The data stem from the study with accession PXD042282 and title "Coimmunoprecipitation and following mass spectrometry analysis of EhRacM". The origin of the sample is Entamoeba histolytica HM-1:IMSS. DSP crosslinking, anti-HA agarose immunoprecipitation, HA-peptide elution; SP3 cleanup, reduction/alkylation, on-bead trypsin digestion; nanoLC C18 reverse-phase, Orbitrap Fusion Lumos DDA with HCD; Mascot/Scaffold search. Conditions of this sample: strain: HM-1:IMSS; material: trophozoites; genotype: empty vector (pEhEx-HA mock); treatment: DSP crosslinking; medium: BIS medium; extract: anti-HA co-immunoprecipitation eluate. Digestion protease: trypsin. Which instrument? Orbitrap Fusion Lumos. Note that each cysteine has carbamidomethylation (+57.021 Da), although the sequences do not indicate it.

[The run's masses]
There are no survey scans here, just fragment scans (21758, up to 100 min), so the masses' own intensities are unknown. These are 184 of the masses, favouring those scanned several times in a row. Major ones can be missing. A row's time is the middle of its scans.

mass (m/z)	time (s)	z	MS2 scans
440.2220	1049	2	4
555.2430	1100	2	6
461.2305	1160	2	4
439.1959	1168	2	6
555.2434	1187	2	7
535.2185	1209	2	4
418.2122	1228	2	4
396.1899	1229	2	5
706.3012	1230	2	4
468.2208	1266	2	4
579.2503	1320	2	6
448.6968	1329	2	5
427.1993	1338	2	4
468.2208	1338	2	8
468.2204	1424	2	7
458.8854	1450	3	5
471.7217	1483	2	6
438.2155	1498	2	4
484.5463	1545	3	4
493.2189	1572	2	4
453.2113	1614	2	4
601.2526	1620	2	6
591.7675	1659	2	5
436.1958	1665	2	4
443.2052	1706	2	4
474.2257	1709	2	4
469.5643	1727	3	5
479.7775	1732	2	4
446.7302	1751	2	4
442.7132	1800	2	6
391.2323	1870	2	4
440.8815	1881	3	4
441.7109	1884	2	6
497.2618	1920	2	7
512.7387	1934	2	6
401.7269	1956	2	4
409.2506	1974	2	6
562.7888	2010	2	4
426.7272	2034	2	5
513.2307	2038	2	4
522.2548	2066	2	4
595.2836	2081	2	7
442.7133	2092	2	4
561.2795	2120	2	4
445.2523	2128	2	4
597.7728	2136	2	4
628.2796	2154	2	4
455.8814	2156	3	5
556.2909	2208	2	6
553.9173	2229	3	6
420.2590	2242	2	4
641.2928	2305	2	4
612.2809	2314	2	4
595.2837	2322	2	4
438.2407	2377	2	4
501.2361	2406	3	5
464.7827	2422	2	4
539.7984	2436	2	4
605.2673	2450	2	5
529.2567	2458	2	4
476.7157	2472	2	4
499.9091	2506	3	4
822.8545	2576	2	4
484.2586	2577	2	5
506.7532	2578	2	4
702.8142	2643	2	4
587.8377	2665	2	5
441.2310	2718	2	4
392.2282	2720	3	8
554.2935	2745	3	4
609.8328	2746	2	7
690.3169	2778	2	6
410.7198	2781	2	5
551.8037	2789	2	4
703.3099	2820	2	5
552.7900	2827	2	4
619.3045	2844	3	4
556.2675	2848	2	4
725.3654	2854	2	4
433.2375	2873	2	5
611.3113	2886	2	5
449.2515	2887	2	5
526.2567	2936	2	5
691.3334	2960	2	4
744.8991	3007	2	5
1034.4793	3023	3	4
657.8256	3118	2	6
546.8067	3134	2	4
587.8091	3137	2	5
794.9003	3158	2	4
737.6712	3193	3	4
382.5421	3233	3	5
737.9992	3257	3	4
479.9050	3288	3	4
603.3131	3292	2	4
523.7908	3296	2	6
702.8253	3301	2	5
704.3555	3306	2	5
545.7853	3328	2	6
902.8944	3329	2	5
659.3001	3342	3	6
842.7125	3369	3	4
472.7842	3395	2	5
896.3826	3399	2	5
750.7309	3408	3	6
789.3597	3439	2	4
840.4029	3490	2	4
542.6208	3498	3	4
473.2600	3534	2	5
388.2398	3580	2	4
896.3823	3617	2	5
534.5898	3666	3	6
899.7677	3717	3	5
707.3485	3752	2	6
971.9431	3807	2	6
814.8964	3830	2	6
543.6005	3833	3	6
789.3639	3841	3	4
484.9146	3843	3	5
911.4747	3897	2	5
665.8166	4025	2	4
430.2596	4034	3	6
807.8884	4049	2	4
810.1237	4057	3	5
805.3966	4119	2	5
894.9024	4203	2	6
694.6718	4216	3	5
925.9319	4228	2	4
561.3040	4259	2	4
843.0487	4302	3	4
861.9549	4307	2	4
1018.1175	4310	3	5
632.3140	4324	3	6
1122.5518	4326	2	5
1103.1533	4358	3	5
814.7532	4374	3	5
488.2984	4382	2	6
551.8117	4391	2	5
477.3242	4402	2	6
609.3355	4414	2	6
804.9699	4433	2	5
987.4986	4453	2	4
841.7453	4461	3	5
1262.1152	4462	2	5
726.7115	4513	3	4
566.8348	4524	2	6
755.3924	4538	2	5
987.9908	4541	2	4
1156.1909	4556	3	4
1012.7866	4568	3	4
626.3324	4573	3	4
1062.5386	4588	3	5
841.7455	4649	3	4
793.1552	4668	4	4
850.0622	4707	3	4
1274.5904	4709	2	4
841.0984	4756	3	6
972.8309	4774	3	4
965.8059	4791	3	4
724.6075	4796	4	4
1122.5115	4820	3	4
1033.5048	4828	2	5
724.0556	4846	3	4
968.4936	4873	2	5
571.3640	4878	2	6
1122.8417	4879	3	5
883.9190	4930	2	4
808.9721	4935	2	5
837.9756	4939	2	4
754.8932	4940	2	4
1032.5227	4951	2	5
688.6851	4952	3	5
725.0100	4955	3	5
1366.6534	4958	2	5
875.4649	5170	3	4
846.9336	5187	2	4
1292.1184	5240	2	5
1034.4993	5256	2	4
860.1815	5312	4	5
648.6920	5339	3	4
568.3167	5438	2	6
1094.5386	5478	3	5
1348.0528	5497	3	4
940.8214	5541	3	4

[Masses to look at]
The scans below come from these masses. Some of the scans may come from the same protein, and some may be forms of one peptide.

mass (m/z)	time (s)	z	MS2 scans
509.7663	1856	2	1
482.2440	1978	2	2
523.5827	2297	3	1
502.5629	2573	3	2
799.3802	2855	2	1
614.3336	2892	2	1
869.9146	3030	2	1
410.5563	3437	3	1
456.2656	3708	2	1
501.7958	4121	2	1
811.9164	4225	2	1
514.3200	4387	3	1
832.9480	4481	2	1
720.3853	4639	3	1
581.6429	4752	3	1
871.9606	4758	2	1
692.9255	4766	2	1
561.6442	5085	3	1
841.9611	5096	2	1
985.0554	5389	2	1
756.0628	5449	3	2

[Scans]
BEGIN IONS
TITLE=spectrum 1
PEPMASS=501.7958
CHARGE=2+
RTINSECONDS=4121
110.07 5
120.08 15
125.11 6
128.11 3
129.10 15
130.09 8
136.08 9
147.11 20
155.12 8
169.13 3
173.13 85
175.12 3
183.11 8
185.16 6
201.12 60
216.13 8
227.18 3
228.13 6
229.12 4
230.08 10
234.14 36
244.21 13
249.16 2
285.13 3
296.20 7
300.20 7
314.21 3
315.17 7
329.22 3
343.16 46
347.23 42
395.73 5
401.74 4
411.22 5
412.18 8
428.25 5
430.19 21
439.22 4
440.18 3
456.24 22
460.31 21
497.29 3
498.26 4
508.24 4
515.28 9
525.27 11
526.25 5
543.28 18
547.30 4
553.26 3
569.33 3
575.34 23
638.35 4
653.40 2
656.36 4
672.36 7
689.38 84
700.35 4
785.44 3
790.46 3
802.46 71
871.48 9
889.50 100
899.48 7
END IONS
First choice: LSINDILSK
Probability: 99%
Close rivals: nothing close
Source protein: Uncharacterized protein (EHI_035430, C4LXX4)
Annotation: 129.10 = y1-H2O, 130.09 = y1-NH3, 147.11 = y1, 173.13 = a2, 183.11 = b2-H2O, 201.12 = b2, 216.13 = y2-H2O, 227.18 = internal IL, 228.13 = internal IN, 229.12 = internal DI, 230.08 = internal ND, 234.14 = y2, 296.20 = b3-H2O, 314.21 = b3, 315.17 = internal SIN, 329.22 = y3-H2O, 343.16 = internal IND, 347.23 = y3, 401.74 = y7^2, 411.22 = b4-NH3, 428.25 = b4, 430.19 = internal SIND, 456.24 = internal INDI, 460.31 = y4, 515.28 = a5, 525.27 = b5-H2O, 526.25 = b5-NH3, 543.28 = b5, 575.34 = y5, 638.35 = b6-H2O, 656.36 = b6, 672.36 = y6-NH3, 689.38 = y6, 785.44 = y7-NH3, 802.46 = y7, 871.48 = y8-H2O, 889.50 = y8

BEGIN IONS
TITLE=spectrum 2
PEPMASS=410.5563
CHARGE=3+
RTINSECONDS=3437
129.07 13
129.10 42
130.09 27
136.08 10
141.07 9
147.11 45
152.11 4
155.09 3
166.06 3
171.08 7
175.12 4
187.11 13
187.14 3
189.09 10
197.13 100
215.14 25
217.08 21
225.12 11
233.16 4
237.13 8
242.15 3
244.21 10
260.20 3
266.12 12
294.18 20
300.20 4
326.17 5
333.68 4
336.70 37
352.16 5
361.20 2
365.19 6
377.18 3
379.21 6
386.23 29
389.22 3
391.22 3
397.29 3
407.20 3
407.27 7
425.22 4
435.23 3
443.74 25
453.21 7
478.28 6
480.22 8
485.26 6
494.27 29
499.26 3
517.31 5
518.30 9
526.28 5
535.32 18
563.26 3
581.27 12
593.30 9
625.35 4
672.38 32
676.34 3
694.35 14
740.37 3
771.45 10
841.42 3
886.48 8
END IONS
First choice: ELTDVHQLFK
Probability: 99%
Close rivals: nothing close
Source protein: Uncharacterized protein (EHI_035430, C4LXX4)
Annotation: 129.10 = y1-H2O, 130.09 = y1-NH3, 147.11 = y1, 189.09 = internal TD-CO, 215.14 = a2, 217.08 = internal TD, 225.12 = b2-H2O, 237.13 = internal VH, 242.15 = internal QL, 266.12 = internal HQ, 294.18 = y2, 326.17 = b3-H2O, 336.70 = y5^2, 352.16 = internal DVH, 365.19 = internal VHQ, 379.21 = internal HQL, 386.23 = y6^2, 389.22 = internal QLF, 407.27 = y3, 435.23 = y7-NH3^2, 443.74 = y7^2, 453.21 = internal TDVH, 478.28 = internal VHQL, 480.22 = internal DVHQ, 485.26 = y8-H2O^2, 494.27 = y8^2, 517.31 = y4-H2O, 518.30 = y4-NH3, 526.28 = internal HQLF, 535.32 = y4, 672.38 = y5, 771.45 = y6, 886.48 = y7

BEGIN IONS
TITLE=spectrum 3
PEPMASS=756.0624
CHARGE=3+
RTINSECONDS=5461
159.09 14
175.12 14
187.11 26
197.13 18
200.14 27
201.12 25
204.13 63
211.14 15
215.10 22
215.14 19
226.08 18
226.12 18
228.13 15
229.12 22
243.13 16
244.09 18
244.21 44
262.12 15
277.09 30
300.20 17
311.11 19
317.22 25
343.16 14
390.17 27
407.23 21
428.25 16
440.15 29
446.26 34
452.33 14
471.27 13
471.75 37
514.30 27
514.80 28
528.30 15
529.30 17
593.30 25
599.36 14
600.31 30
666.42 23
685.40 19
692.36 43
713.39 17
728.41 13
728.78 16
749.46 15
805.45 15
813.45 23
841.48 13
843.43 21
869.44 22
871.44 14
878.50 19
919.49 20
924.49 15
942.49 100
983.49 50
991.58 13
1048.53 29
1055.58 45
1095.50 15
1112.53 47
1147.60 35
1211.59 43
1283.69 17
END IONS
First choice: VDKPLLM[Oxidation]EIVENIYM[Oxidation]EIGK
Probability: 99%
Close rivals: nothing close
Source protein: Uncharacterized protein (EHI_035430, C4LXX4)
Annotation: 187.11 = a2, 200.14 = internal NI-CO, 201.12 = internal VE-CO, 204.13 = y2, 211.14 = internal PL, 215.10 = b2, 215.14 = internal EI-CO, 226.08 = internal EN-H2O, 228.13 = internal NI, 229.12 = internal VE, 243.13 = internal EI, 244.09 = internal EN, 277.09 = internal M[Oxidation]E, 311.11 = internal YM[Oxidation], 317.22 = y3, 343.16 = internal VEN, 390.17 = internal LM[Oxidation]E, 407.23 = b7^2, 428.25 = y4-H2O, 440.15 = internal YM[Oxidation]E, 446.26 = y4, 452.33 = internal KPLL, 471.27 = internal PLLM[Oxidation], 471.75 = b8^2, 528.30 = b9^2, 529.30 = y5-CH4SO, 593.30 = y5, 600.31 = internal PLLM[Oxidation]E, 666.42 = b6, 692.36 = y6-CH4SO, 713.39 = internal PLLM[Oxidation]EI, 749.46 = b7-CH4SO, 805.45 = y7-CH4SO, 813.45 = b7, 869.44 = y7, 878.50 = b8-CH4SO, 919.49 = y8-CH4SO, 924.49 = b8-H2O, 942.49 = b8, 983.49 = y8, 991.58 = b9-CH4SO, 1048.53 = y9-CH4SO, 1055.58 = b9, 1095.50 = y9-NH3, 1112.53 = y9, 1147.60 = y10-CH4SO, 1211.59 = y10, 1283.69 = b11

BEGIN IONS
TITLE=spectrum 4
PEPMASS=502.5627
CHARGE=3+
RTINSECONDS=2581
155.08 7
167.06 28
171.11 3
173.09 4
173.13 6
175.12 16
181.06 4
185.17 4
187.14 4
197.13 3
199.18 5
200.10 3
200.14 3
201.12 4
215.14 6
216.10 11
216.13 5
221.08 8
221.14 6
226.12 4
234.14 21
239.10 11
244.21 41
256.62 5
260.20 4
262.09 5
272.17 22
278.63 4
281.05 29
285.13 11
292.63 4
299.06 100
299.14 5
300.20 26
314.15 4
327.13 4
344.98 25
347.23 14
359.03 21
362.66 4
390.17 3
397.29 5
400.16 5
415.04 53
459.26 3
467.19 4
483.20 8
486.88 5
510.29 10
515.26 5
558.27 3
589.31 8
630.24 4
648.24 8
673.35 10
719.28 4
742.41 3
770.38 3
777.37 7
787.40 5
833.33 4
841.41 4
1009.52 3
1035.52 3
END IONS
First choice: FHDTM[Oxidation]ANYYLSK
Probability: 99%
Close rivals: nothing close
Source protein: Uncharacterized protein (EHI_035430, C4LXX4)
Annotation: 216.13 = y2-H2O, 234.14 = y2, 285.13 = b2, 347.23 = y3, 400.16 = b3, 483.20 = b4-H2O, 510.29 = y4, 630.24 = b5-H2O, 648.24 = b5, 673.35 = y5, 719.28 = b6, 770.38 = y6-NH3, 787.40 = y6, 833.33 = b7, 841.41 = y7-NH3

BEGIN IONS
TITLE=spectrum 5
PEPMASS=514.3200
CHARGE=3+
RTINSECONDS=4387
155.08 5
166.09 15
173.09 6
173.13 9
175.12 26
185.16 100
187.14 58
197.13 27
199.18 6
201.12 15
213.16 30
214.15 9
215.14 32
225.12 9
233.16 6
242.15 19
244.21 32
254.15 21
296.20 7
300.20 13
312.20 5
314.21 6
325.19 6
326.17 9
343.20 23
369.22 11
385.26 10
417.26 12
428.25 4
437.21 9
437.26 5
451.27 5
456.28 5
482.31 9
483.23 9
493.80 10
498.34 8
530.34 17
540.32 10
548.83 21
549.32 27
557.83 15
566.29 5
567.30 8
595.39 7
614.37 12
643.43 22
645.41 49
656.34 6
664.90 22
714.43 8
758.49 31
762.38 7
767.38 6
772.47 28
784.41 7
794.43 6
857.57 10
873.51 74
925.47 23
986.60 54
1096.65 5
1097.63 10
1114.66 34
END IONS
First choice: IVTLQLTELLNKR
Probability: 99%
Close rivals: nothing close
Source protein: Uncharacterized protein (EHI_035430, C4LXX4)
Annotation: 173.13 = internal VT-CO, 175.12 = y1, 185.16 = a2, 187.14 = internal TL-CO, 197.13 = internal TL-H2O, 201.12 = internal VT, 213.16 = b2, 214.15 = internal LQ-CO, 215.14 = internal TL, 242.15 = internal LQ, 296.20 = b3-H2O, 314.21 = b3, 325.19 = internal TLQ-H2O, 343.20 = internal TLQ, 417.26 = y3, 428.25 = y7-H2O^2, 437.26 = y7^2, 456.28 = internal TLQL, 493.80 = y8^2, 530.34 = y4, 548.83 = y9-H2O^2, 549.32 = y9-NH3^2, 557.83 = y9^2, 614.37 = y10^2, 643.43 = y5, 664.90 = y11^2, 714.43 = y12^2, 772.47 = y6, 873.51 = y7, 986.60 = y8, 1096.65 = y9-H2O, 1097.63 = y9-NH3, 1114.66 = y9

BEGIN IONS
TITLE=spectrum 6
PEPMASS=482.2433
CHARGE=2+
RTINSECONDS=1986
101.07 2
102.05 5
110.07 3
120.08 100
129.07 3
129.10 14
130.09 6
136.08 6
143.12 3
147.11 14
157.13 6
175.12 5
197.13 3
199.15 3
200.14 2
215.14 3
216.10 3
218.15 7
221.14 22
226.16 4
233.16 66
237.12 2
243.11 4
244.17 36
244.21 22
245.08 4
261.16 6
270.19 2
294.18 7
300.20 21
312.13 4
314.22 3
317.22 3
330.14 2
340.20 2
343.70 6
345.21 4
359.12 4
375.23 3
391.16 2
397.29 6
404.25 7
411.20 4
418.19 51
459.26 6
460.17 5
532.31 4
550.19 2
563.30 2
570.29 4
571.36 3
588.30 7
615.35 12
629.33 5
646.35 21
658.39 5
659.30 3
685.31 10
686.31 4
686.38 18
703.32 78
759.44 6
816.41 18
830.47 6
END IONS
First choice: FIDENTPK
Probability: 99%
Close rivals: nothing close
Source protein: Uncharacterized protein (EHI_035430, C4LXX4)
Annotation: 102.05 = immonium E, 120.08 = immonium F, 129.10 = y1-H2O, 130.09 = y1-NH3, 147.11 = y1, 216.10 = internal NT, 226.16 = y2-H2O, 233.16 = a2, 244.17 = y2, 245.08 = internal DE, 261.16 = b2, 345.21 = y3, 359.12 = internal DEN, 459.26 = y4, 460.17 = internal DENT, 570.29 = y5-H2O, 588.30 = y5, 685.31 = y6-H2O, 686.31 = y6-NH3, 703.32 = y6, 816.41 = y7

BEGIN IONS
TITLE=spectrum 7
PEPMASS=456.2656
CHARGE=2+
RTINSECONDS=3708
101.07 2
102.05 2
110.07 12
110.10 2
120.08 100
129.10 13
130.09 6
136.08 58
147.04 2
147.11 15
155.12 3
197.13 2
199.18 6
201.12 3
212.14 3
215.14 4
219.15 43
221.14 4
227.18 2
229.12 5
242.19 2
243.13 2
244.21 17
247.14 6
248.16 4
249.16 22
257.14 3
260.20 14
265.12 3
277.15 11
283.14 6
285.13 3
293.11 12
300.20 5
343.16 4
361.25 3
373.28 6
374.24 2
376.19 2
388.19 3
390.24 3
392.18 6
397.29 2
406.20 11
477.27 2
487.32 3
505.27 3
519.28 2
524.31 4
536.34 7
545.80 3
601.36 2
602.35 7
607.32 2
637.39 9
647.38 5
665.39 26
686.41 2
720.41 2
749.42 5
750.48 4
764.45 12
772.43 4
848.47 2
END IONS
First choice: FVEYLLK
Probability: 99%
Close rivals: nothing close
Source protein: Uncharacterized protein (EHI_035430, C4LXX4)
Annotation: 102.05 = immonium E, 120.08 = immonium F, 129.10 = y1-H2O, 130.09 = y1-NH3, 136.08 = immonium Y, 147.11 = y1, 199.18 = internal LL-CO, 201.12 = internal VE-CO, 219.15 = a2, 227.18 = internal LL, 229.12 = internal VE, 242.19 = y2-H2O, 247.14 = b2, 249.16 = internal YL-CO, 260.20 = y2, 265.12 = internal EY-CO, 277.15 = internal YL, 293.11 = internal EY, 373.28 = y3, 376.19 = b3, 388.19 = internal EYL-H2O, 390.24 = internal YLL, 392.18 = internal VEY, 406.20 = internal EYL, 505.27 = internal VEYL, 519.28 = internal EYLL, 536.34 = y4, 647.38 = y5-H2O, 665.39 = y5, 764.45 = y6
Probably mixed in: YFDINLK [z=2] - 374.24 = y3, 487.32 = y4, 602.35 = y5, 749.42 = y6

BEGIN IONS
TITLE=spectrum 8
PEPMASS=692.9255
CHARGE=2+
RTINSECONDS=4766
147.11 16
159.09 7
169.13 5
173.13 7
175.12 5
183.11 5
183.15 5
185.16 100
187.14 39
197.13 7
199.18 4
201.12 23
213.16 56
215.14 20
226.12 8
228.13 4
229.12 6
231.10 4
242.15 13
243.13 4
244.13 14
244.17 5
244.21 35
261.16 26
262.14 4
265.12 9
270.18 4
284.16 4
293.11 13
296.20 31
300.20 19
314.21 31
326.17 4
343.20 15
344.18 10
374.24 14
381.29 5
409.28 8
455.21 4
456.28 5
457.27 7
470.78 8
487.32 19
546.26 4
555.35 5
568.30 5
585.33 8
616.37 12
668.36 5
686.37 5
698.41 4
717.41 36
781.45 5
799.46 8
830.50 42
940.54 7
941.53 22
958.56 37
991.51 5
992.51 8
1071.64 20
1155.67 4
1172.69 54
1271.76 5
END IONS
Against scan 5, this peptide measures about 156.10 Da lighter. The peaks in common include that scan's b2 and b3. Moved by the same mass: that scan's y3 to 261.16 (y2 here), y4 to 374.24 (y3 here), y5 to 487.32 (y4 here), y6 to 616.37 (y5 here), y7 to 717.41 (y6 here).
First choice: IVTLQLTELLNK
Probability: 99%
Close rivals: nothing close
Source protein: Uncharacterized protein (EHI_035430, C4LXX4)
Annotation: 147.11 = y1, 173.13 = internal VT-CO, 183.11 = internal VT-H2O, 185.16 = a2, 187.14 = internal TL-CO, 197.13 = internal TL-H2O, 201.12 = internal VT, 213.16 = b2, 215.14 = internal TL, 228.13 = internal LN, 231.10 = internal TE, 242.15 = internal LQ, 243.13 = internal EL, 244.13 = y2-NH3, 261.16 = y2, 296.20 = b3-H2O, 314.21 = b3, 326.17 = internal LTE-H2O, 343.20 = internal TLQ, 344.18 = internal LTE, 374.24 = y3, 409.28 = b4-H2O, 456.28 = internal TLQL, 457.27 = internal LTEL, 470.78 = y8-H2O^2, 487.32 = y4, 555.35 = b5, 616.37 = y5, 717.41 = y6, 830.50 = y7, 940.54 = y8-H2O, 941.53 = y8-NH3, 958.56 = y8, 1071.64 = y9, 1155.67 = y10-NH3, 1172.69 = y10, 1271.76 = y11

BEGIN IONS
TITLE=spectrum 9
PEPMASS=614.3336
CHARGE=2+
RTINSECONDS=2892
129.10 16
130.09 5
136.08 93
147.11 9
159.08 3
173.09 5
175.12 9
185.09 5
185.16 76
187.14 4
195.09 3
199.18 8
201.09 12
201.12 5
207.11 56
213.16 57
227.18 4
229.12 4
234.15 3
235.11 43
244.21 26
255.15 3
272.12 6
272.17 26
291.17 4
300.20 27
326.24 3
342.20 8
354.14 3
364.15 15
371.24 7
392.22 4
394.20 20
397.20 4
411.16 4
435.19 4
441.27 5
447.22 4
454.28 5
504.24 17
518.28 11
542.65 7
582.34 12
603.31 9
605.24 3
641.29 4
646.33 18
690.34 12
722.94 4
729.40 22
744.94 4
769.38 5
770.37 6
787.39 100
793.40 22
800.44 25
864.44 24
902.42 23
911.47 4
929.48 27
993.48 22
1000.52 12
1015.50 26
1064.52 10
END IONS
First choice: VLLDPSVGGNEK
Probability: 99%
Close rivals: nothing close
Source protein: Uncharacterized protein (EHI_035430, C4LXX4)
Annotation: 129.10 = y1-H2O, 130.09 = y1-NH3, 147.11 = y1, 185.16 = a2, 213.16 = b2, 326.24 = b3, 342.20 = internal LLD, 394.20 = y8^2, 441.27 = b4, 447.22 = y4, 504.24 = y5, 603.31 = y6, 690.34 = y7, 769.38 = y8-H2O, 770.37 = y8-NH3, 787.39 = y8, 902.42 = y9, 1015.50 = y10, 1064.52 = b11-NH3
Probably mixed in: YAEAFQM[Oxidation]VPR [z=2] - 175.12 = y1, 235.11 = b2, 272.17 = y2, 364.15 = b3, 371.24 = y3, 435.19 = b4, 518.28 = y4, 646.33 = y5, 793.40 = y6, 864.44 = y7, 993.48 = y8

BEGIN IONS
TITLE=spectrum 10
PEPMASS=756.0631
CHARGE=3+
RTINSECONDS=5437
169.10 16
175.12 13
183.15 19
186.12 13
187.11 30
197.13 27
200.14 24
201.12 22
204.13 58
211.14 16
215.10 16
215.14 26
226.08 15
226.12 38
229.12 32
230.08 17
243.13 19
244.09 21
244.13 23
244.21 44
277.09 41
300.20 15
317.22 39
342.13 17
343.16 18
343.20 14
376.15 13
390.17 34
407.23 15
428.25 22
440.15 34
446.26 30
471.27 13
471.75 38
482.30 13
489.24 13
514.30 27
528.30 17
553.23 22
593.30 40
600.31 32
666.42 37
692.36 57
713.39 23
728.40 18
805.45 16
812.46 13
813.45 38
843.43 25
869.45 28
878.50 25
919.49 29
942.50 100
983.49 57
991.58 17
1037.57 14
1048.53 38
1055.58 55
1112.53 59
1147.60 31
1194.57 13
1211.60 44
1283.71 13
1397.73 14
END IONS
Same precursor as scan 3 and at about the same time. Recurring here: scan 3's y2, y3, y4, y5, y7, y8, y9 and y10.
First choice: VDKPLLM[Oxidation]EIVENIYM[Oxidation]EIGK
Probability: 99%
Close rivals: nothing close
Source protein: Uncharacterized protein (EHI_035430, C4LXX4)
Annotation: 183.15 = internal PL-CO, 186.12 = y2-H2O, 187.11 = a2, 201.12 = internal VE-CO, 204.13 = y2, 211.14 = internal PL, 215.10 = b2, 215.14 = internal EI-CO, 226.08 = internal EN-H2O, 229.12 = internal VE, 243.13 = internal EI, 244.09 = internal EN, 244.13 = internal DK, 277.09 = internal M[Oxidation]E, 317.22 = y3, 343.16 = internal VEN, 343.20 = b3, 390.17 = internal LM[Oxidation]E, 407.23 = b7^2, 428.25 = y4-H2O, 440.15 = internal YM[Oxidation]E, 446.26 = y4, 471.27 = internal PLLM[Oxidation], 471.75 = b8^2, 489.24 = internal M[Oxidation]EIV, 528.30 = b9^2, 553.23 = internal IYM[Oxidation]E, 593.30 = y5, 600.31 = internal PLLM[Oxidation]E, 666.42 = b6, 692.36 = y6-CH4SO, 713.39 = internal PLLM[Oxidation]EI, 805.45 = y7-CH4SO, 813.45 = b7, 869.45 = y7, 878.50 = b8-CH4SO, 919.49 = y8-CH4SO, 942.50 = b8, 983.49 = y8, 991.58 = b9-CH4SO, 1037.57 = b9-H2O, 1048.53 = y9-CH4SO, 1055.58 = b9, 1112.53 = y9, 1147.60 = y10-CH4SO, 1194.57 = y10-NH3, 1211.60 = y10, 1283.71 = b11, 1397.73 = b12

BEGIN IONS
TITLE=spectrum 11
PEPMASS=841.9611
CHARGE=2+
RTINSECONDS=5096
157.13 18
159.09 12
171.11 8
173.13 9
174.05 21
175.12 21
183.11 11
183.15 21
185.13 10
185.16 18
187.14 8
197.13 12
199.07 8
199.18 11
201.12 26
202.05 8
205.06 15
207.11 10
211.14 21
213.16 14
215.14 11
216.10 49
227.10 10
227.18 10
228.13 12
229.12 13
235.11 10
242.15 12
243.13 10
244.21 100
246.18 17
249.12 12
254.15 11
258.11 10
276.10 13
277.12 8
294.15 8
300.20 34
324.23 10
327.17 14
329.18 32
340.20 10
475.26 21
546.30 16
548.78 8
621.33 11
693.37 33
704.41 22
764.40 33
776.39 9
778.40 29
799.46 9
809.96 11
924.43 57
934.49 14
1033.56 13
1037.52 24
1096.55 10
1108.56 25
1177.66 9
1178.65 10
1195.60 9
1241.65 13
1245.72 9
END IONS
First choice: TNLIHQIEM[Oxidation]VLEVK
Probability: 99%
Close rivals: nothing close
Source protein: Uncharacterized protein (EHI_035430, C4LXX4)
Annotation: 199.07 = b2-NH3, 216.10 = b2, 246.18 = y2, 329.18 = b3, 475.26 = b8^2, 548.78 = b9^2, 621.33 = y10^2, 799.46 = y7-CH4SO, 809.96 = p-CH4SO^2, 1096.55 = b9, 1177.66 = y10-CH4SO, 1195.60 = b10, 1241.65 = y10

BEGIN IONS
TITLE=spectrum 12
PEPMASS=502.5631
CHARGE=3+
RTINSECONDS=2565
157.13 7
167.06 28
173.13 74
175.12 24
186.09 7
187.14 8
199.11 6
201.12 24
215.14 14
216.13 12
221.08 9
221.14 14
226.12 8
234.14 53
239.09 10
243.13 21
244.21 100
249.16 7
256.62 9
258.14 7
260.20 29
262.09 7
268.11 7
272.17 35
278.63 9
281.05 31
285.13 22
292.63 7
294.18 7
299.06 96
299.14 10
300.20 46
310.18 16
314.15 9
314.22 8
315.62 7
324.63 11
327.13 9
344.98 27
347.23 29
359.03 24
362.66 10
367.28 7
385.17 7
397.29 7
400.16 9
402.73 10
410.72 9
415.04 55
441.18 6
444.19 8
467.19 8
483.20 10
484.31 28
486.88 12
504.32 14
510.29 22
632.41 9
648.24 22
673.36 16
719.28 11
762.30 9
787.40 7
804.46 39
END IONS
Same precursor as scan 4 and at about the same time. The peaks in common include scan 4's b3, b5, b6, y2, y3, y4, y5 and y6.
First choice: FHDTM[Oxidation]ANYYLSK
Probability: 99%
Close rivals: nothing close
Source protein: Uncharacterized protein (EHI_035430, C4LXX4)
Annotation: 216.13 = y2-H2O, 234.14 = y2, 285.13 = b2, 315.62 = b5-H2O^2, 324.63 = b5^2, 347.23 = y3, 400.16 = b3, 483.20 = b4-H2O, 510.29 = y4, 648.24 = b5, 673.36 = y5, 719.28 = b6, 787.40 = y6

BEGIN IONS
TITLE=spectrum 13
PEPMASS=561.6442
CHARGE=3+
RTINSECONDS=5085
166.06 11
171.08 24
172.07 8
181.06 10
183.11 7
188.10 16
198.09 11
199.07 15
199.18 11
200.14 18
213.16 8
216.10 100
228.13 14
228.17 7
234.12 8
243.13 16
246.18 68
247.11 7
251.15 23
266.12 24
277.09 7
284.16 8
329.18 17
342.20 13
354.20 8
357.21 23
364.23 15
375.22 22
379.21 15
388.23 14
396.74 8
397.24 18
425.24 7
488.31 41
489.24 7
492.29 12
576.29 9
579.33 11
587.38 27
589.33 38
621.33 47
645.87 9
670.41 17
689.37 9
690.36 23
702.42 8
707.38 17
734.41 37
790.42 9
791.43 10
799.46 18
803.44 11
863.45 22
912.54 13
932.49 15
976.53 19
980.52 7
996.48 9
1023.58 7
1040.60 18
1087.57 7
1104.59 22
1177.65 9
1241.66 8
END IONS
The same neutral mass as scan 11, in a different charge state and at about the same time. Shared peaks include that scan's b2, b3, y2, y10 and y10^2.
First choice: TNLIHQIEM[Oxidation]VLEVK
Probability: 99%
Close rivals: nothing close
Source protein: Uncharacterized protein (EHI_035430, C4LXX4)
Annotation: 188.10 = a2, 198.09 = b2-H2O, 199.07 = b2-NH3, 200.14 = internal NL-CO, 213.16 = internal VL, 216.10 = b2, 228.13 = internal NL, 228.17 = y2-H2O, 243.13 = internal IE, 246.18 = y2, 247.11 = internal M[Oxidation]V, 251.15 = internal IH, 266.12 = internal HQ, 277.09 = internal EM[Oxidation], 329.18 = b3, 342.20 = internal VLE, 354.20 = b6^2, 357.21 = y3-H2O, 364.23 = internal LIH, 375.22 = y3, 379.21 = internal IHQ, 425.24 = b4-NH3, 488.31 = y4, 489.24 = internal IEM[Oxidation]V, 492.29 = internal LIHQ, 579.33 = b5, 587.38 = y5, 589.33 = y10-CH4SO^2, 621.33 = y10^2, 670.41 = y6-CH4SO, 689.37 = b6-H2O, 690.36 = b6-NH3, 707.38 = b6, 734.41 = y6, 791.43 = y13^2, 799.46 = y7-CH4SO, 803.44 = b7-NH3, 863.45 = y7, 912.54 = y8-CH4SO, 932.49 = b8-NH3, 976.53 = y8, 1040.60 = y9-CH4SO, 1087.57 = y9-NH3, 1104.59 = y9, 1177.65 = y10-CH4SO, 1241.66 = y10

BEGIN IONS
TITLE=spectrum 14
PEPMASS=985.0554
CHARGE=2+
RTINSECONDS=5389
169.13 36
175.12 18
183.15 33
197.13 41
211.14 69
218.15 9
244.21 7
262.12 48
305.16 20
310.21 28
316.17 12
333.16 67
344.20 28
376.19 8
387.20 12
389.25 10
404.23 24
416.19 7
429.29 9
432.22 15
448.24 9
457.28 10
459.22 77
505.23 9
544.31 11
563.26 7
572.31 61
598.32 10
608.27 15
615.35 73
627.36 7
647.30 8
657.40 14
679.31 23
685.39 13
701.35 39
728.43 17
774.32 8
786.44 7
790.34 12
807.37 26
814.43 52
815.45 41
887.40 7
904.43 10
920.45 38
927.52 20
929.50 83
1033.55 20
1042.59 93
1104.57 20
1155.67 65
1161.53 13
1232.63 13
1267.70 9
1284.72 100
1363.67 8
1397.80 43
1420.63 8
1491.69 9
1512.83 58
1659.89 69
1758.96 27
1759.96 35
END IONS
First choice: IPVFDIEIINSLPETLR
Probability: 99%
Close rivals: nothing close
Source protein: Uncharacterized protein (EHI_035430, C4LXX4)
Annotation: 169.13 = internal PV-CO, 175.12 = y1, 183.15 = a2, 197.13 = internal PV, 211.14 = b2, 310.21 = b3, 344.20 = internal PVF, 376.19 = internal FDI, 389.25 = y3, 429.29 = a4, 457.28 = b4, 459.22 = internal PVFD, 505.23 = internal FDIE, 544.31 = a5, 572.31 = b5, 598.32 = y5-NH3, 615.35 = y5, 657.40 = a6, 685.39 = b6, 701.35 = internal PVFDIE, 728.43 = y6, 786.44 = a7, 814.43 = b7, 927.52 = b8, 929.50 = y8, 1042.59 = y9, 1155.67 = y10, 1267.70 = y11-NH3, 1284.72 = y11, 1397.80 = y12, 1512.83 = y13, 1659.89 = y14, 1758.96 = y15, 1759.96 = y15 13C
Probably mixed in: GGFAVPGFNFNNLEQMQAIIQACTEAK [z=3] - 218.15 = y2, 262.12 = b3, 333.16 = b4, 432.22 = b5, 448.24 = y4, 608.27 = y5, 679.31 = y6, 807.37 = y7, 920.45 = y8, 1104.57 = y10, 1232.63 = y11, 1363.67 = y12

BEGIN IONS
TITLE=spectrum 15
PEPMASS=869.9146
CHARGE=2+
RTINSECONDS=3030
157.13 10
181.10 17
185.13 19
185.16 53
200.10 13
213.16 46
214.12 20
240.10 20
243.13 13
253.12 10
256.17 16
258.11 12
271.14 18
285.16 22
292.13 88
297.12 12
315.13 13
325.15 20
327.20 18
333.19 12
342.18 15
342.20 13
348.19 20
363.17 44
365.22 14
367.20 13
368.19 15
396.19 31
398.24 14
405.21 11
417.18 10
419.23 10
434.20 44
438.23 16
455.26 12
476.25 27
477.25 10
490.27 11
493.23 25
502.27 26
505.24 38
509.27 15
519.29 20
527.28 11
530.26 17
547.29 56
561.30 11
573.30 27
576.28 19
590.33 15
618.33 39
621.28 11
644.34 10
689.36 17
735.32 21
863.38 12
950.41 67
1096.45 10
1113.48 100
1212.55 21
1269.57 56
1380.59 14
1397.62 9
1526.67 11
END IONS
First choice: VLEQGVYSQNQCWK
Probability: 99%
Close rivals: nothing close
Source protein: Uncharacterized protein (EHI_035430, C4LXX4)
Annotation: 185.16 = a2, 213.16 = b2, 285.16 = internal QGV, 297.12 = internal EQG-H2O, 315.13 = internal EQG, 333.19 = y2, 342.20 = b3, 493.23 = y3, 509.27 = b5-H2O, 527.28 = b5, 621.28 = y4, 735.32 = y5, 863.38 = y6, 950.41 = y7, 1096.45 = y8-NH3, 1113.48 = y8, 1212.55 = y9, 1269.57 = y10, 1380.59 = y11-NH3, 1397.62 = y11, 1526.67 = y12

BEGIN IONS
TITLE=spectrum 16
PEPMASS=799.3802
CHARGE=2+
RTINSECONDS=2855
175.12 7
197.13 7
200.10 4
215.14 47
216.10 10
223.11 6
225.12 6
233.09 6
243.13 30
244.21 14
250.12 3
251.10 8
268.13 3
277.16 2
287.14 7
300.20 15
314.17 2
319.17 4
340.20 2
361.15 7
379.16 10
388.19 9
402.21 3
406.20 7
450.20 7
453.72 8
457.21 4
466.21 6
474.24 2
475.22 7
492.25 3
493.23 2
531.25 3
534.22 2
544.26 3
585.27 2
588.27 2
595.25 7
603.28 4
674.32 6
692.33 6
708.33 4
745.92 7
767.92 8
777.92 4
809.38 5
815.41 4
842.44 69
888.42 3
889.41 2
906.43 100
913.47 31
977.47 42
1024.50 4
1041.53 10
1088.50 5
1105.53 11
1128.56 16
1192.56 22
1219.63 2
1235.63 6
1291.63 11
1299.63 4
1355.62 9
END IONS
First choice: EIYSQAPTLEM[Oxidation]GSR
Probability: 99%
Close rivals: nothing close
Source protein: Uncharacterized protein (EHI_035430, C4LXX4)
Annotation: 175.12 = y1, 200.10 = internal QA, 215.14 = a2, 216.10 = internal SQ, 223.11 = internal YS-CO, 225.12 = b2-H2O, 233.09 = internal YS-H2O, 243.13 = b2, 251.10 = internal YS, 277.16 = internal IY, 287.14 = internal SQA, 319.17 = y3, 361.15 = internal YSQ-H2O, 379.16 = internal YSQ, 388.19 = b3-H2O, 402.21 = y4-CH4SO, 406.20 = b3, 450.20 = internal YSQA, 453.72 = y8^2, 466.21 = y4, 475.22 = b4-H2O, 492.25 = internal IYSQ, 493.23 = b4, 531.25 = y5-CH4SO, 544.26 = y10-H2O^2, 588.27 = y11-NH3^2, 595.25 = y5, 603.28 = b5-H2O, 674.32 = b6-H2O, 692.33 = b6, 708.33 = y6, 809.38 = y7, 842.44 = y8-CH4SO, 888.42 = y8-H2O, 889.41 = y8-NH3, 906.43 = y8, 913.47 = y9-CH4SO, 977.47 = y9, 1041.53 = y10-CH4SO, 1088.50 = y10-NH3, 1105.53 = y10, 1128.56 = y11-CH4SO, 1192.56 = y11, 1291.63 = y12-CH4SO, 1355.62 = y12

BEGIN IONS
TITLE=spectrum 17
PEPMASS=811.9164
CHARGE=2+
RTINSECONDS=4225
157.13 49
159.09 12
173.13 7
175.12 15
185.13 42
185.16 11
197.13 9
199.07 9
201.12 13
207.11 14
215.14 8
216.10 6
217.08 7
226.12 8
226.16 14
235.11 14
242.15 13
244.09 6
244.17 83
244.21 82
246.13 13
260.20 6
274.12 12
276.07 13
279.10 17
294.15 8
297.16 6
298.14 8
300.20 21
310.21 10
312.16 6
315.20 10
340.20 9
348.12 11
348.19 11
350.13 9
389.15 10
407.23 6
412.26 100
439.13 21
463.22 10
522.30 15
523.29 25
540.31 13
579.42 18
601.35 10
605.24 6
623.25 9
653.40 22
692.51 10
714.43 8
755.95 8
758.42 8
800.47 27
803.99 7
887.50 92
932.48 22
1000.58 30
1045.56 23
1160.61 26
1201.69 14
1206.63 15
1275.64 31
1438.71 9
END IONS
First choice: LAYDCLSFIQPAPK
Probability: 99%
Close rivals: nothing close
Source protein: Uncharacterized protein (EHI_035430, C4LXX4)
Annotation: 157.13 = a2, 173.13 = internal LS-CO, 185.13 = b2, 201.12 = internal LS, 207.11 = internal AY-CO, 226.12 = internal QP, 226.16 = y2-H2O, 235.11 = internal AY, 242.15 = internal IQ, 244.17 = y2, 246.13 = internal CL-CO, 274.12 = internal CL, 276.07 = internal DC, 279.10 = internal YD, 297.16 = internal QPA, 315.20 = y3, 348.19 = b3, 350.13 = internal AYD, 389.15 = internal DCL, 412.26 = y4, 439.13 = internal YDC, 463.22 = b4, 523.29 = y5-NH3, 540.31 = y5, 605.24 = b5-H2O, 623.25 = b5, 653.40 = y6, 800.47 = y7, 887.50 = y8, 1000.58 = y9, 1160.61 = y10, 1275.64 = y11, 1438.71 = y12

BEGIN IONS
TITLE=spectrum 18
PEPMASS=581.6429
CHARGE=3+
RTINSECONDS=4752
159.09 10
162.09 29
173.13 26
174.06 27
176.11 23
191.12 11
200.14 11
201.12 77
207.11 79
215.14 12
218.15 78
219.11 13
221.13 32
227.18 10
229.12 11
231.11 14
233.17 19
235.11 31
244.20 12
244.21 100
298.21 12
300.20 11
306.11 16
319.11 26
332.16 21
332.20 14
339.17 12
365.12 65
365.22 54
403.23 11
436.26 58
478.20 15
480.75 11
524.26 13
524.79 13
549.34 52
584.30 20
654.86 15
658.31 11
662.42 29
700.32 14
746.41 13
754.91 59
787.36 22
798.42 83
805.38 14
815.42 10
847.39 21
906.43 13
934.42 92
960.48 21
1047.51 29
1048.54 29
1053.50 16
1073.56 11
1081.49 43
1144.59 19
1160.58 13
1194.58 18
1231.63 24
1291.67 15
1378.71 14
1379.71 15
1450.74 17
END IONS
First choice: FSGLRDEEFLLAFAK
Probability: 99%
Close rivals: nothing close
Source protein: Uncharacterized protein (EHI_035430, C4LXX4)
Annotation: 191.12 = internal AF-CO, 200.14 = y2-H2O, 201.12 = y2-NH3, 207.11 = a2, 218.15 = y2, 219.11 = internal AF, 227.18 = internal LL, 235.11 = b2, 298.21 = internal LLA, 332.20 = internal LAF, 365.22 = y3, 403.23 = internal LAFA, 436.26 = y4, 549.34 = y5, 662.42 = y6, 754.91 = y13^2, 798.42 = y14^2, 805.38 = b7, 906.43 = a8, 934.42 = b8, 1053.50 = a9, 1081.49 = b9, 1194.58 = b10, 1378.71 = b12, 1379.71 = b12 13C

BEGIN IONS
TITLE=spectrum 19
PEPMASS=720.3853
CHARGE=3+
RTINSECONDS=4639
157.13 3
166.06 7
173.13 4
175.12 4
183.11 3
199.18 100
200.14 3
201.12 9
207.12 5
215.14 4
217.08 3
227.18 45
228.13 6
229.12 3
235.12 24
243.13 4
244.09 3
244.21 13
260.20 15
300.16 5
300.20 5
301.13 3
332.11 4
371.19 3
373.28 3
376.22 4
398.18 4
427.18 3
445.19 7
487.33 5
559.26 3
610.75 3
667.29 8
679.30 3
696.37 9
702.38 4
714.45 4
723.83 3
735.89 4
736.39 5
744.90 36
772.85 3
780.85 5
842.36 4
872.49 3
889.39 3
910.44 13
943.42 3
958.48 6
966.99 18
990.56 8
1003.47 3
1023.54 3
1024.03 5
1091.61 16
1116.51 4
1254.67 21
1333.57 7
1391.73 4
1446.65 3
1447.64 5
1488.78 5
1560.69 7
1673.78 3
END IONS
First choice: LLLSEDPHYTFENINILK
Probability: 99%
Close rivals: nothing close
Source protein: Uncharacterized protein (EHI_035430, C4LXX4)
Annotation: 173.13 = internal LS-CO, 183.11 = internal LS-H2O, 199.18 = a2, 200.14 = internal NI-CO, 201.12 = internal LS, 207.12 = internal PH-CO, 217.08 = internal SE, 227.18 = b2, 228.13 = internal NI, 235.12 = internal PH, 244.09 = internal EN, 260.20 = y2, 301.13 = internal HY, 332.11 = internal SED, 373.28 = y3, 398.18 = internal PHY, 445.19 = internal LSED, 487.33 = y4, 696.37 = y11^2, 714.45 = y6, 735.89 = y12-H2O^2, 736.39 = y12-NH3^2, 744.90 = y12^2, 910.44 = y15^2, 958.48 = y16-NH3^2, 966.99 = y16^2, 990.56 = y8, 1023.54 = y17^2, 1091.61 = y9, 1254.67 = y10, 1391.73 = y11, 1488.78 = y12

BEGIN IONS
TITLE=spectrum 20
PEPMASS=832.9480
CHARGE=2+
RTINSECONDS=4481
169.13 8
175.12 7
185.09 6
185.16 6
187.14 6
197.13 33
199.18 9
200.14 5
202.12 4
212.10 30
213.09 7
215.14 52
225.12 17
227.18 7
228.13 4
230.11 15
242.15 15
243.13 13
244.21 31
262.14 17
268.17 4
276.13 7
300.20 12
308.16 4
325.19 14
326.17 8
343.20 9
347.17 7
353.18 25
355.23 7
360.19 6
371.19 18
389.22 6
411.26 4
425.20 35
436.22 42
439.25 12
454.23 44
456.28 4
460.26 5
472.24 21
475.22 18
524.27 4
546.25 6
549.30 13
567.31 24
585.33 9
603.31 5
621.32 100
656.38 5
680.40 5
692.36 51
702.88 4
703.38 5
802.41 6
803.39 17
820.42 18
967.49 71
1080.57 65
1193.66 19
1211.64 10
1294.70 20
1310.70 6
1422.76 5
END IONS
First choice: EIQTLLFQAPVYDK
Probability: 99%
Close rivals: nothing close
Source protein: Uncharacterized protein (EHI_035430, C4LXX4)
Annotation: 169.13 = internal PV-CO, 197.13 = internal PV, 199.18 = internal LL-CO, 202.12 = internal QT-CO, 212.10 = internal QT-H2O, 215.14 = a2, 225.12 = b2-H2O, 227.18 = internal LL, 230.11 = internal QT, 242.15 = internal IQ, 243.13 = b2, 262.14 = y2, 268.17 = internal APV, 276.13 = internal FQ, 343.20 = a3, 347.17 = internal FQA, 353.18 = b3-H2O, 360.19 = internal PVY, 371.19 = b3, 389.22 = internal LFQ, 425.20 = y3, 454.23 = b4-H2O, 456.28 = internal IQTL, 460.26 = internal LFQA, 472.24 = b4, 475.22 = internal PVYD, 524.27 = y4, 567.31 = b5-H2O, 585.33 = b5, 603.31 = y5-H2O, 621.32 = y5, 680.40 = b6-H2O, 692.36 = y6, 702.88 = y12-H2O^2, 703.38 = y12-H2O^2 13C, 802.41 = y7-H2O, 803.39 = y7-NH3, 820.42 = y7, 967.49 = y8, 1080.57 = y9, 1193.66 = y10, 1294.70 = y11, 1422.76 = y12

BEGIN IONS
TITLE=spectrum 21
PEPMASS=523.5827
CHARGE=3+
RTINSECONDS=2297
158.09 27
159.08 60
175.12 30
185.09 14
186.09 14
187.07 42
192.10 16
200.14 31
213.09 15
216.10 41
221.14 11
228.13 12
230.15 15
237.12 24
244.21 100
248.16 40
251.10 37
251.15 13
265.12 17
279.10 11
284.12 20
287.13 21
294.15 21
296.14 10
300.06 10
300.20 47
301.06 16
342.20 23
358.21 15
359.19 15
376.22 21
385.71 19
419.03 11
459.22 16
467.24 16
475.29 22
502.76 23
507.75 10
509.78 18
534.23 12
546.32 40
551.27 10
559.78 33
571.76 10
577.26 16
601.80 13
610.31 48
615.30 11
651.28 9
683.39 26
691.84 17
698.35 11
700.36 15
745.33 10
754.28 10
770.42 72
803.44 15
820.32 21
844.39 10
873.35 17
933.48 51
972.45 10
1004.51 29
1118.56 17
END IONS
First choice: ADYTNAYSHAVQTK
Probability: 99%
Close rivals: nothing close
Source protein: Uncharacterized protein (EHI_035430, C4LXX4)
Annotation: 158.09 = internal NA-CO, 159.08 = a2, 186.09 = internal NA, 187.07 = b2, 200.14 = internal VQ-CO, 216.10 = internal TN, 228.13 = internal VQ, 230.15 = y2-H2O, 237.12 = internal YT-CO, 248.16 = y2, 251.10 = internal YS, 265.12 = internal YT, 279.10 = internal DY, 287.13 = internal TNA, 296.14 = internal SHA, 342.20 = y6^2, 358.21 = y3-H2O, 359.19 = y3-NH3, 376.22 = y3, 385.71 = y7^2, 467.24 = y8^2, 475.29 = y4, 502.76 = y9^2, 546.32 = y5, 551.27 = y10-NH3^2, 559.78 = y10^2, 601.80 = y11-NH3^2, 610.31 = y11^2, 683.39 = y6, 691.84 = y12^2, 770.42 = y7, 933.48 = y8, 1004.51 = y9, 1118.56 = y10

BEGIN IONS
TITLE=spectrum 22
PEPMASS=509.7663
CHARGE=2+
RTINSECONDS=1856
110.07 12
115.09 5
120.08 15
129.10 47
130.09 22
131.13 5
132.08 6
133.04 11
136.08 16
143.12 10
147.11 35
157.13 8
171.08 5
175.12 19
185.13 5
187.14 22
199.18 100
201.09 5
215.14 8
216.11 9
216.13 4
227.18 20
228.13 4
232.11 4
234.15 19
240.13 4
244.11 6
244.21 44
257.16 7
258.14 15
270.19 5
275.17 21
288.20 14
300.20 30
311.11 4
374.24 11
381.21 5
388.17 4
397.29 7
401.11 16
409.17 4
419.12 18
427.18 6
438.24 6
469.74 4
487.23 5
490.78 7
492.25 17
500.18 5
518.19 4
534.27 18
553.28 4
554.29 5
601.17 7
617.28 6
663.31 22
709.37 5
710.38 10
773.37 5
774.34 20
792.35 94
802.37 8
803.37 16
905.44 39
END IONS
First choice: IIEECVQK
Probability: 99%
Close rivals: nothing close
Source protein: Uncharacterized protein (EHI_035430, C4LXX4)
Annotation: 129.10 = y1-H2O, 130.09 = y1-NH3, 133.04 = immonium C(cam), 147.11 = y1, 199.18 = a2, 227.18 = b2, 228.13 = internal VQ, 257.16 = y2-H2O, 258.14 = y2-NH3, 275.17 = y2, 374.24 = y3, 388.17 = y6-NH3^2, 401.11 = internal EEC-H2O, 419.12 = internal EEC, 518.19 = internal EECV, 534.27 = y4, 663.31 = y5, 774.34 = y6-H2O, 792.35 = y6, 905.44 = y7

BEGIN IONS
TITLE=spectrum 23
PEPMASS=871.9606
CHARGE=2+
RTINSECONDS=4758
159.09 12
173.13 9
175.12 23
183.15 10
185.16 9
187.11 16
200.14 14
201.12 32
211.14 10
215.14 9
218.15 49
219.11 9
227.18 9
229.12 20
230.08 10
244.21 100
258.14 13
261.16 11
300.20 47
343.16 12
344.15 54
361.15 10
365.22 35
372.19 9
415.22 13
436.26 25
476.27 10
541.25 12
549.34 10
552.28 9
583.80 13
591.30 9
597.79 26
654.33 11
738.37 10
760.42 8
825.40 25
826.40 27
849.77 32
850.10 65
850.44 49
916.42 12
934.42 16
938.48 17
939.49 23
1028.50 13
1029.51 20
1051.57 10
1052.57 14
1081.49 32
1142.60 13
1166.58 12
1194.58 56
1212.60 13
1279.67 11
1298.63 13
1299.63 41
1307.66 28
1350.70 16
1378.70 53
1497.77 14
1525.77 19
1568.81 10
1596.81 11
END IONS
Same neutral mass as scan 18, in a different charge state and at about the same time. Recurring here: scan 18's b8, b9, b10, b12, y2, y3, y4 and y5.
First choice: FSGLRDEEFLLAFAK
Probability: 99%
Close rivals: nothing close
Source protein: Uncharacterized protein (EHI_035430, C4LXX4)
Annotation: 200.14 = y2-H2O, 201.12 = y2-NH3, 218.15 = y2, 258.14 = internal SGL, 365.22 = y3, 436.26 = y4, 541.25 = b9^2, 549.34 = y5, 597.79 = b10^2, 654.33 = b11^2, 916.42 = b8-H2O, 934.42 = b8, 1081.49 = b9, 1166.58 = a10, 1194.58 = b10, 1279.67 = a11, 1307.66 = b11, 1350.70 = a12, 1378.70 = b12, 1497.77 = a13, 1525.77 = b13, 1568.81 = a14, 1596.81 = b14

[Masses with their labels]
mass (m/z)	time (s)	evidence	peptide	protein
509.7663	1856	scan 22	IIEECVQK	Uncharacterized protein (C4LXX4)
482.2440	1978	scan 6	FIDENTPK	Uncharacterized protein (C4LXX4)
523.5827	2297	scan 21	ADYTNAYSHAVQTK	Uncharacterized protein (C4LXX4)
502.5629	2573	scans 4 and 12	FHDTM[Oxidation]ANYYLSK	Uncharacterized protein (C4LXX4)
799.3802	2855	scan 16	EIYSQAPTLEM[Oxidation]GSR	Uncharacterized protein (C4LXX4)
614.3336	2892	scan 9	VLLDPSVGGNEK	Uncharacterized protein (C4LXX4)
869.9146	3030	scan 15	VLEQGVYSQNQCWK	Uncharacterized protein (C4LXX4)
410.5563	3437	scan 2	ELTDVHQLFK	Uncharacterized protein (C4LXX4)
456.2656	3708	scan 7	FVEYLLK	Uncharacterized protein (C4LXX4)
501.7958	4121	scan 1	LSINDILSK	Uncharacterized protein (C4LXX4)
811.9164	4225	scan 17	LAYDCLSFIQPAPK	Uncharacterized protein (C4LXX4)
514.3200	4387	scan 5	IVTLQLTELLNKR	Uncharacterized protein (C4LXX4)
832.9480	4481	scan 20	EIQTLLFQAPVYDK	Uncharacterized protein (C4LXX4)
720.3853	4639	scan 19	LLLSEDPHYTFENINILK	Uncharacterized protein (C4LXX4)
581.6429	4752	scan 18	FSGLRDEEFLLAFAK	Uncharacterized protein (C4LXX4)
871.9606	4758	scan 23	FSGLRDEEFLLAFAK	Uncharacterized protein (C4LXX4)
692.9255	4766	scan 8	IVTLQLTELLNK	Uncharacterized protein (C4LXX4)
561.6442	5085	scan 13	TNLIHQIEM[Oxidation]VLEVK	Uncharacterized protein (C4LXX4)
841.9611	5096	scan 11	TNLIHQIEM[Oxidation]VLEVK	Uncharacterized protein (C4LXX4)
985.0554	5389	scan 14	IPVFDIEIINSLPETLR	Uncharacterized protein (C4LXX4)
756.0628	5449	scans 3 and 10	VDKPLLM[Oxidation]EIVENIYM[Oxidation]EIGK	Uncharacterized protein (C4LXX4)

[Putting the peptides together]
- Scans 1, 2, 3, 4, 5, 6, 7, 8, 9, 10, 11, 12, 13, 14, 15, 16, 17, 18, 19, 20, 21, 22 and 23: 19 peptides of Uncharacterized protein (EHI_035430, C4LXX4). These scans cover residues 672-689, 704-721, 748-761, 765-771, 875-891, 929-966, 974-986, 1016-1029, 1054-1067, 1087-1100, 1140-1147, 1154-1177, 1204-1217 and 1370-1388 of its 1801 residues.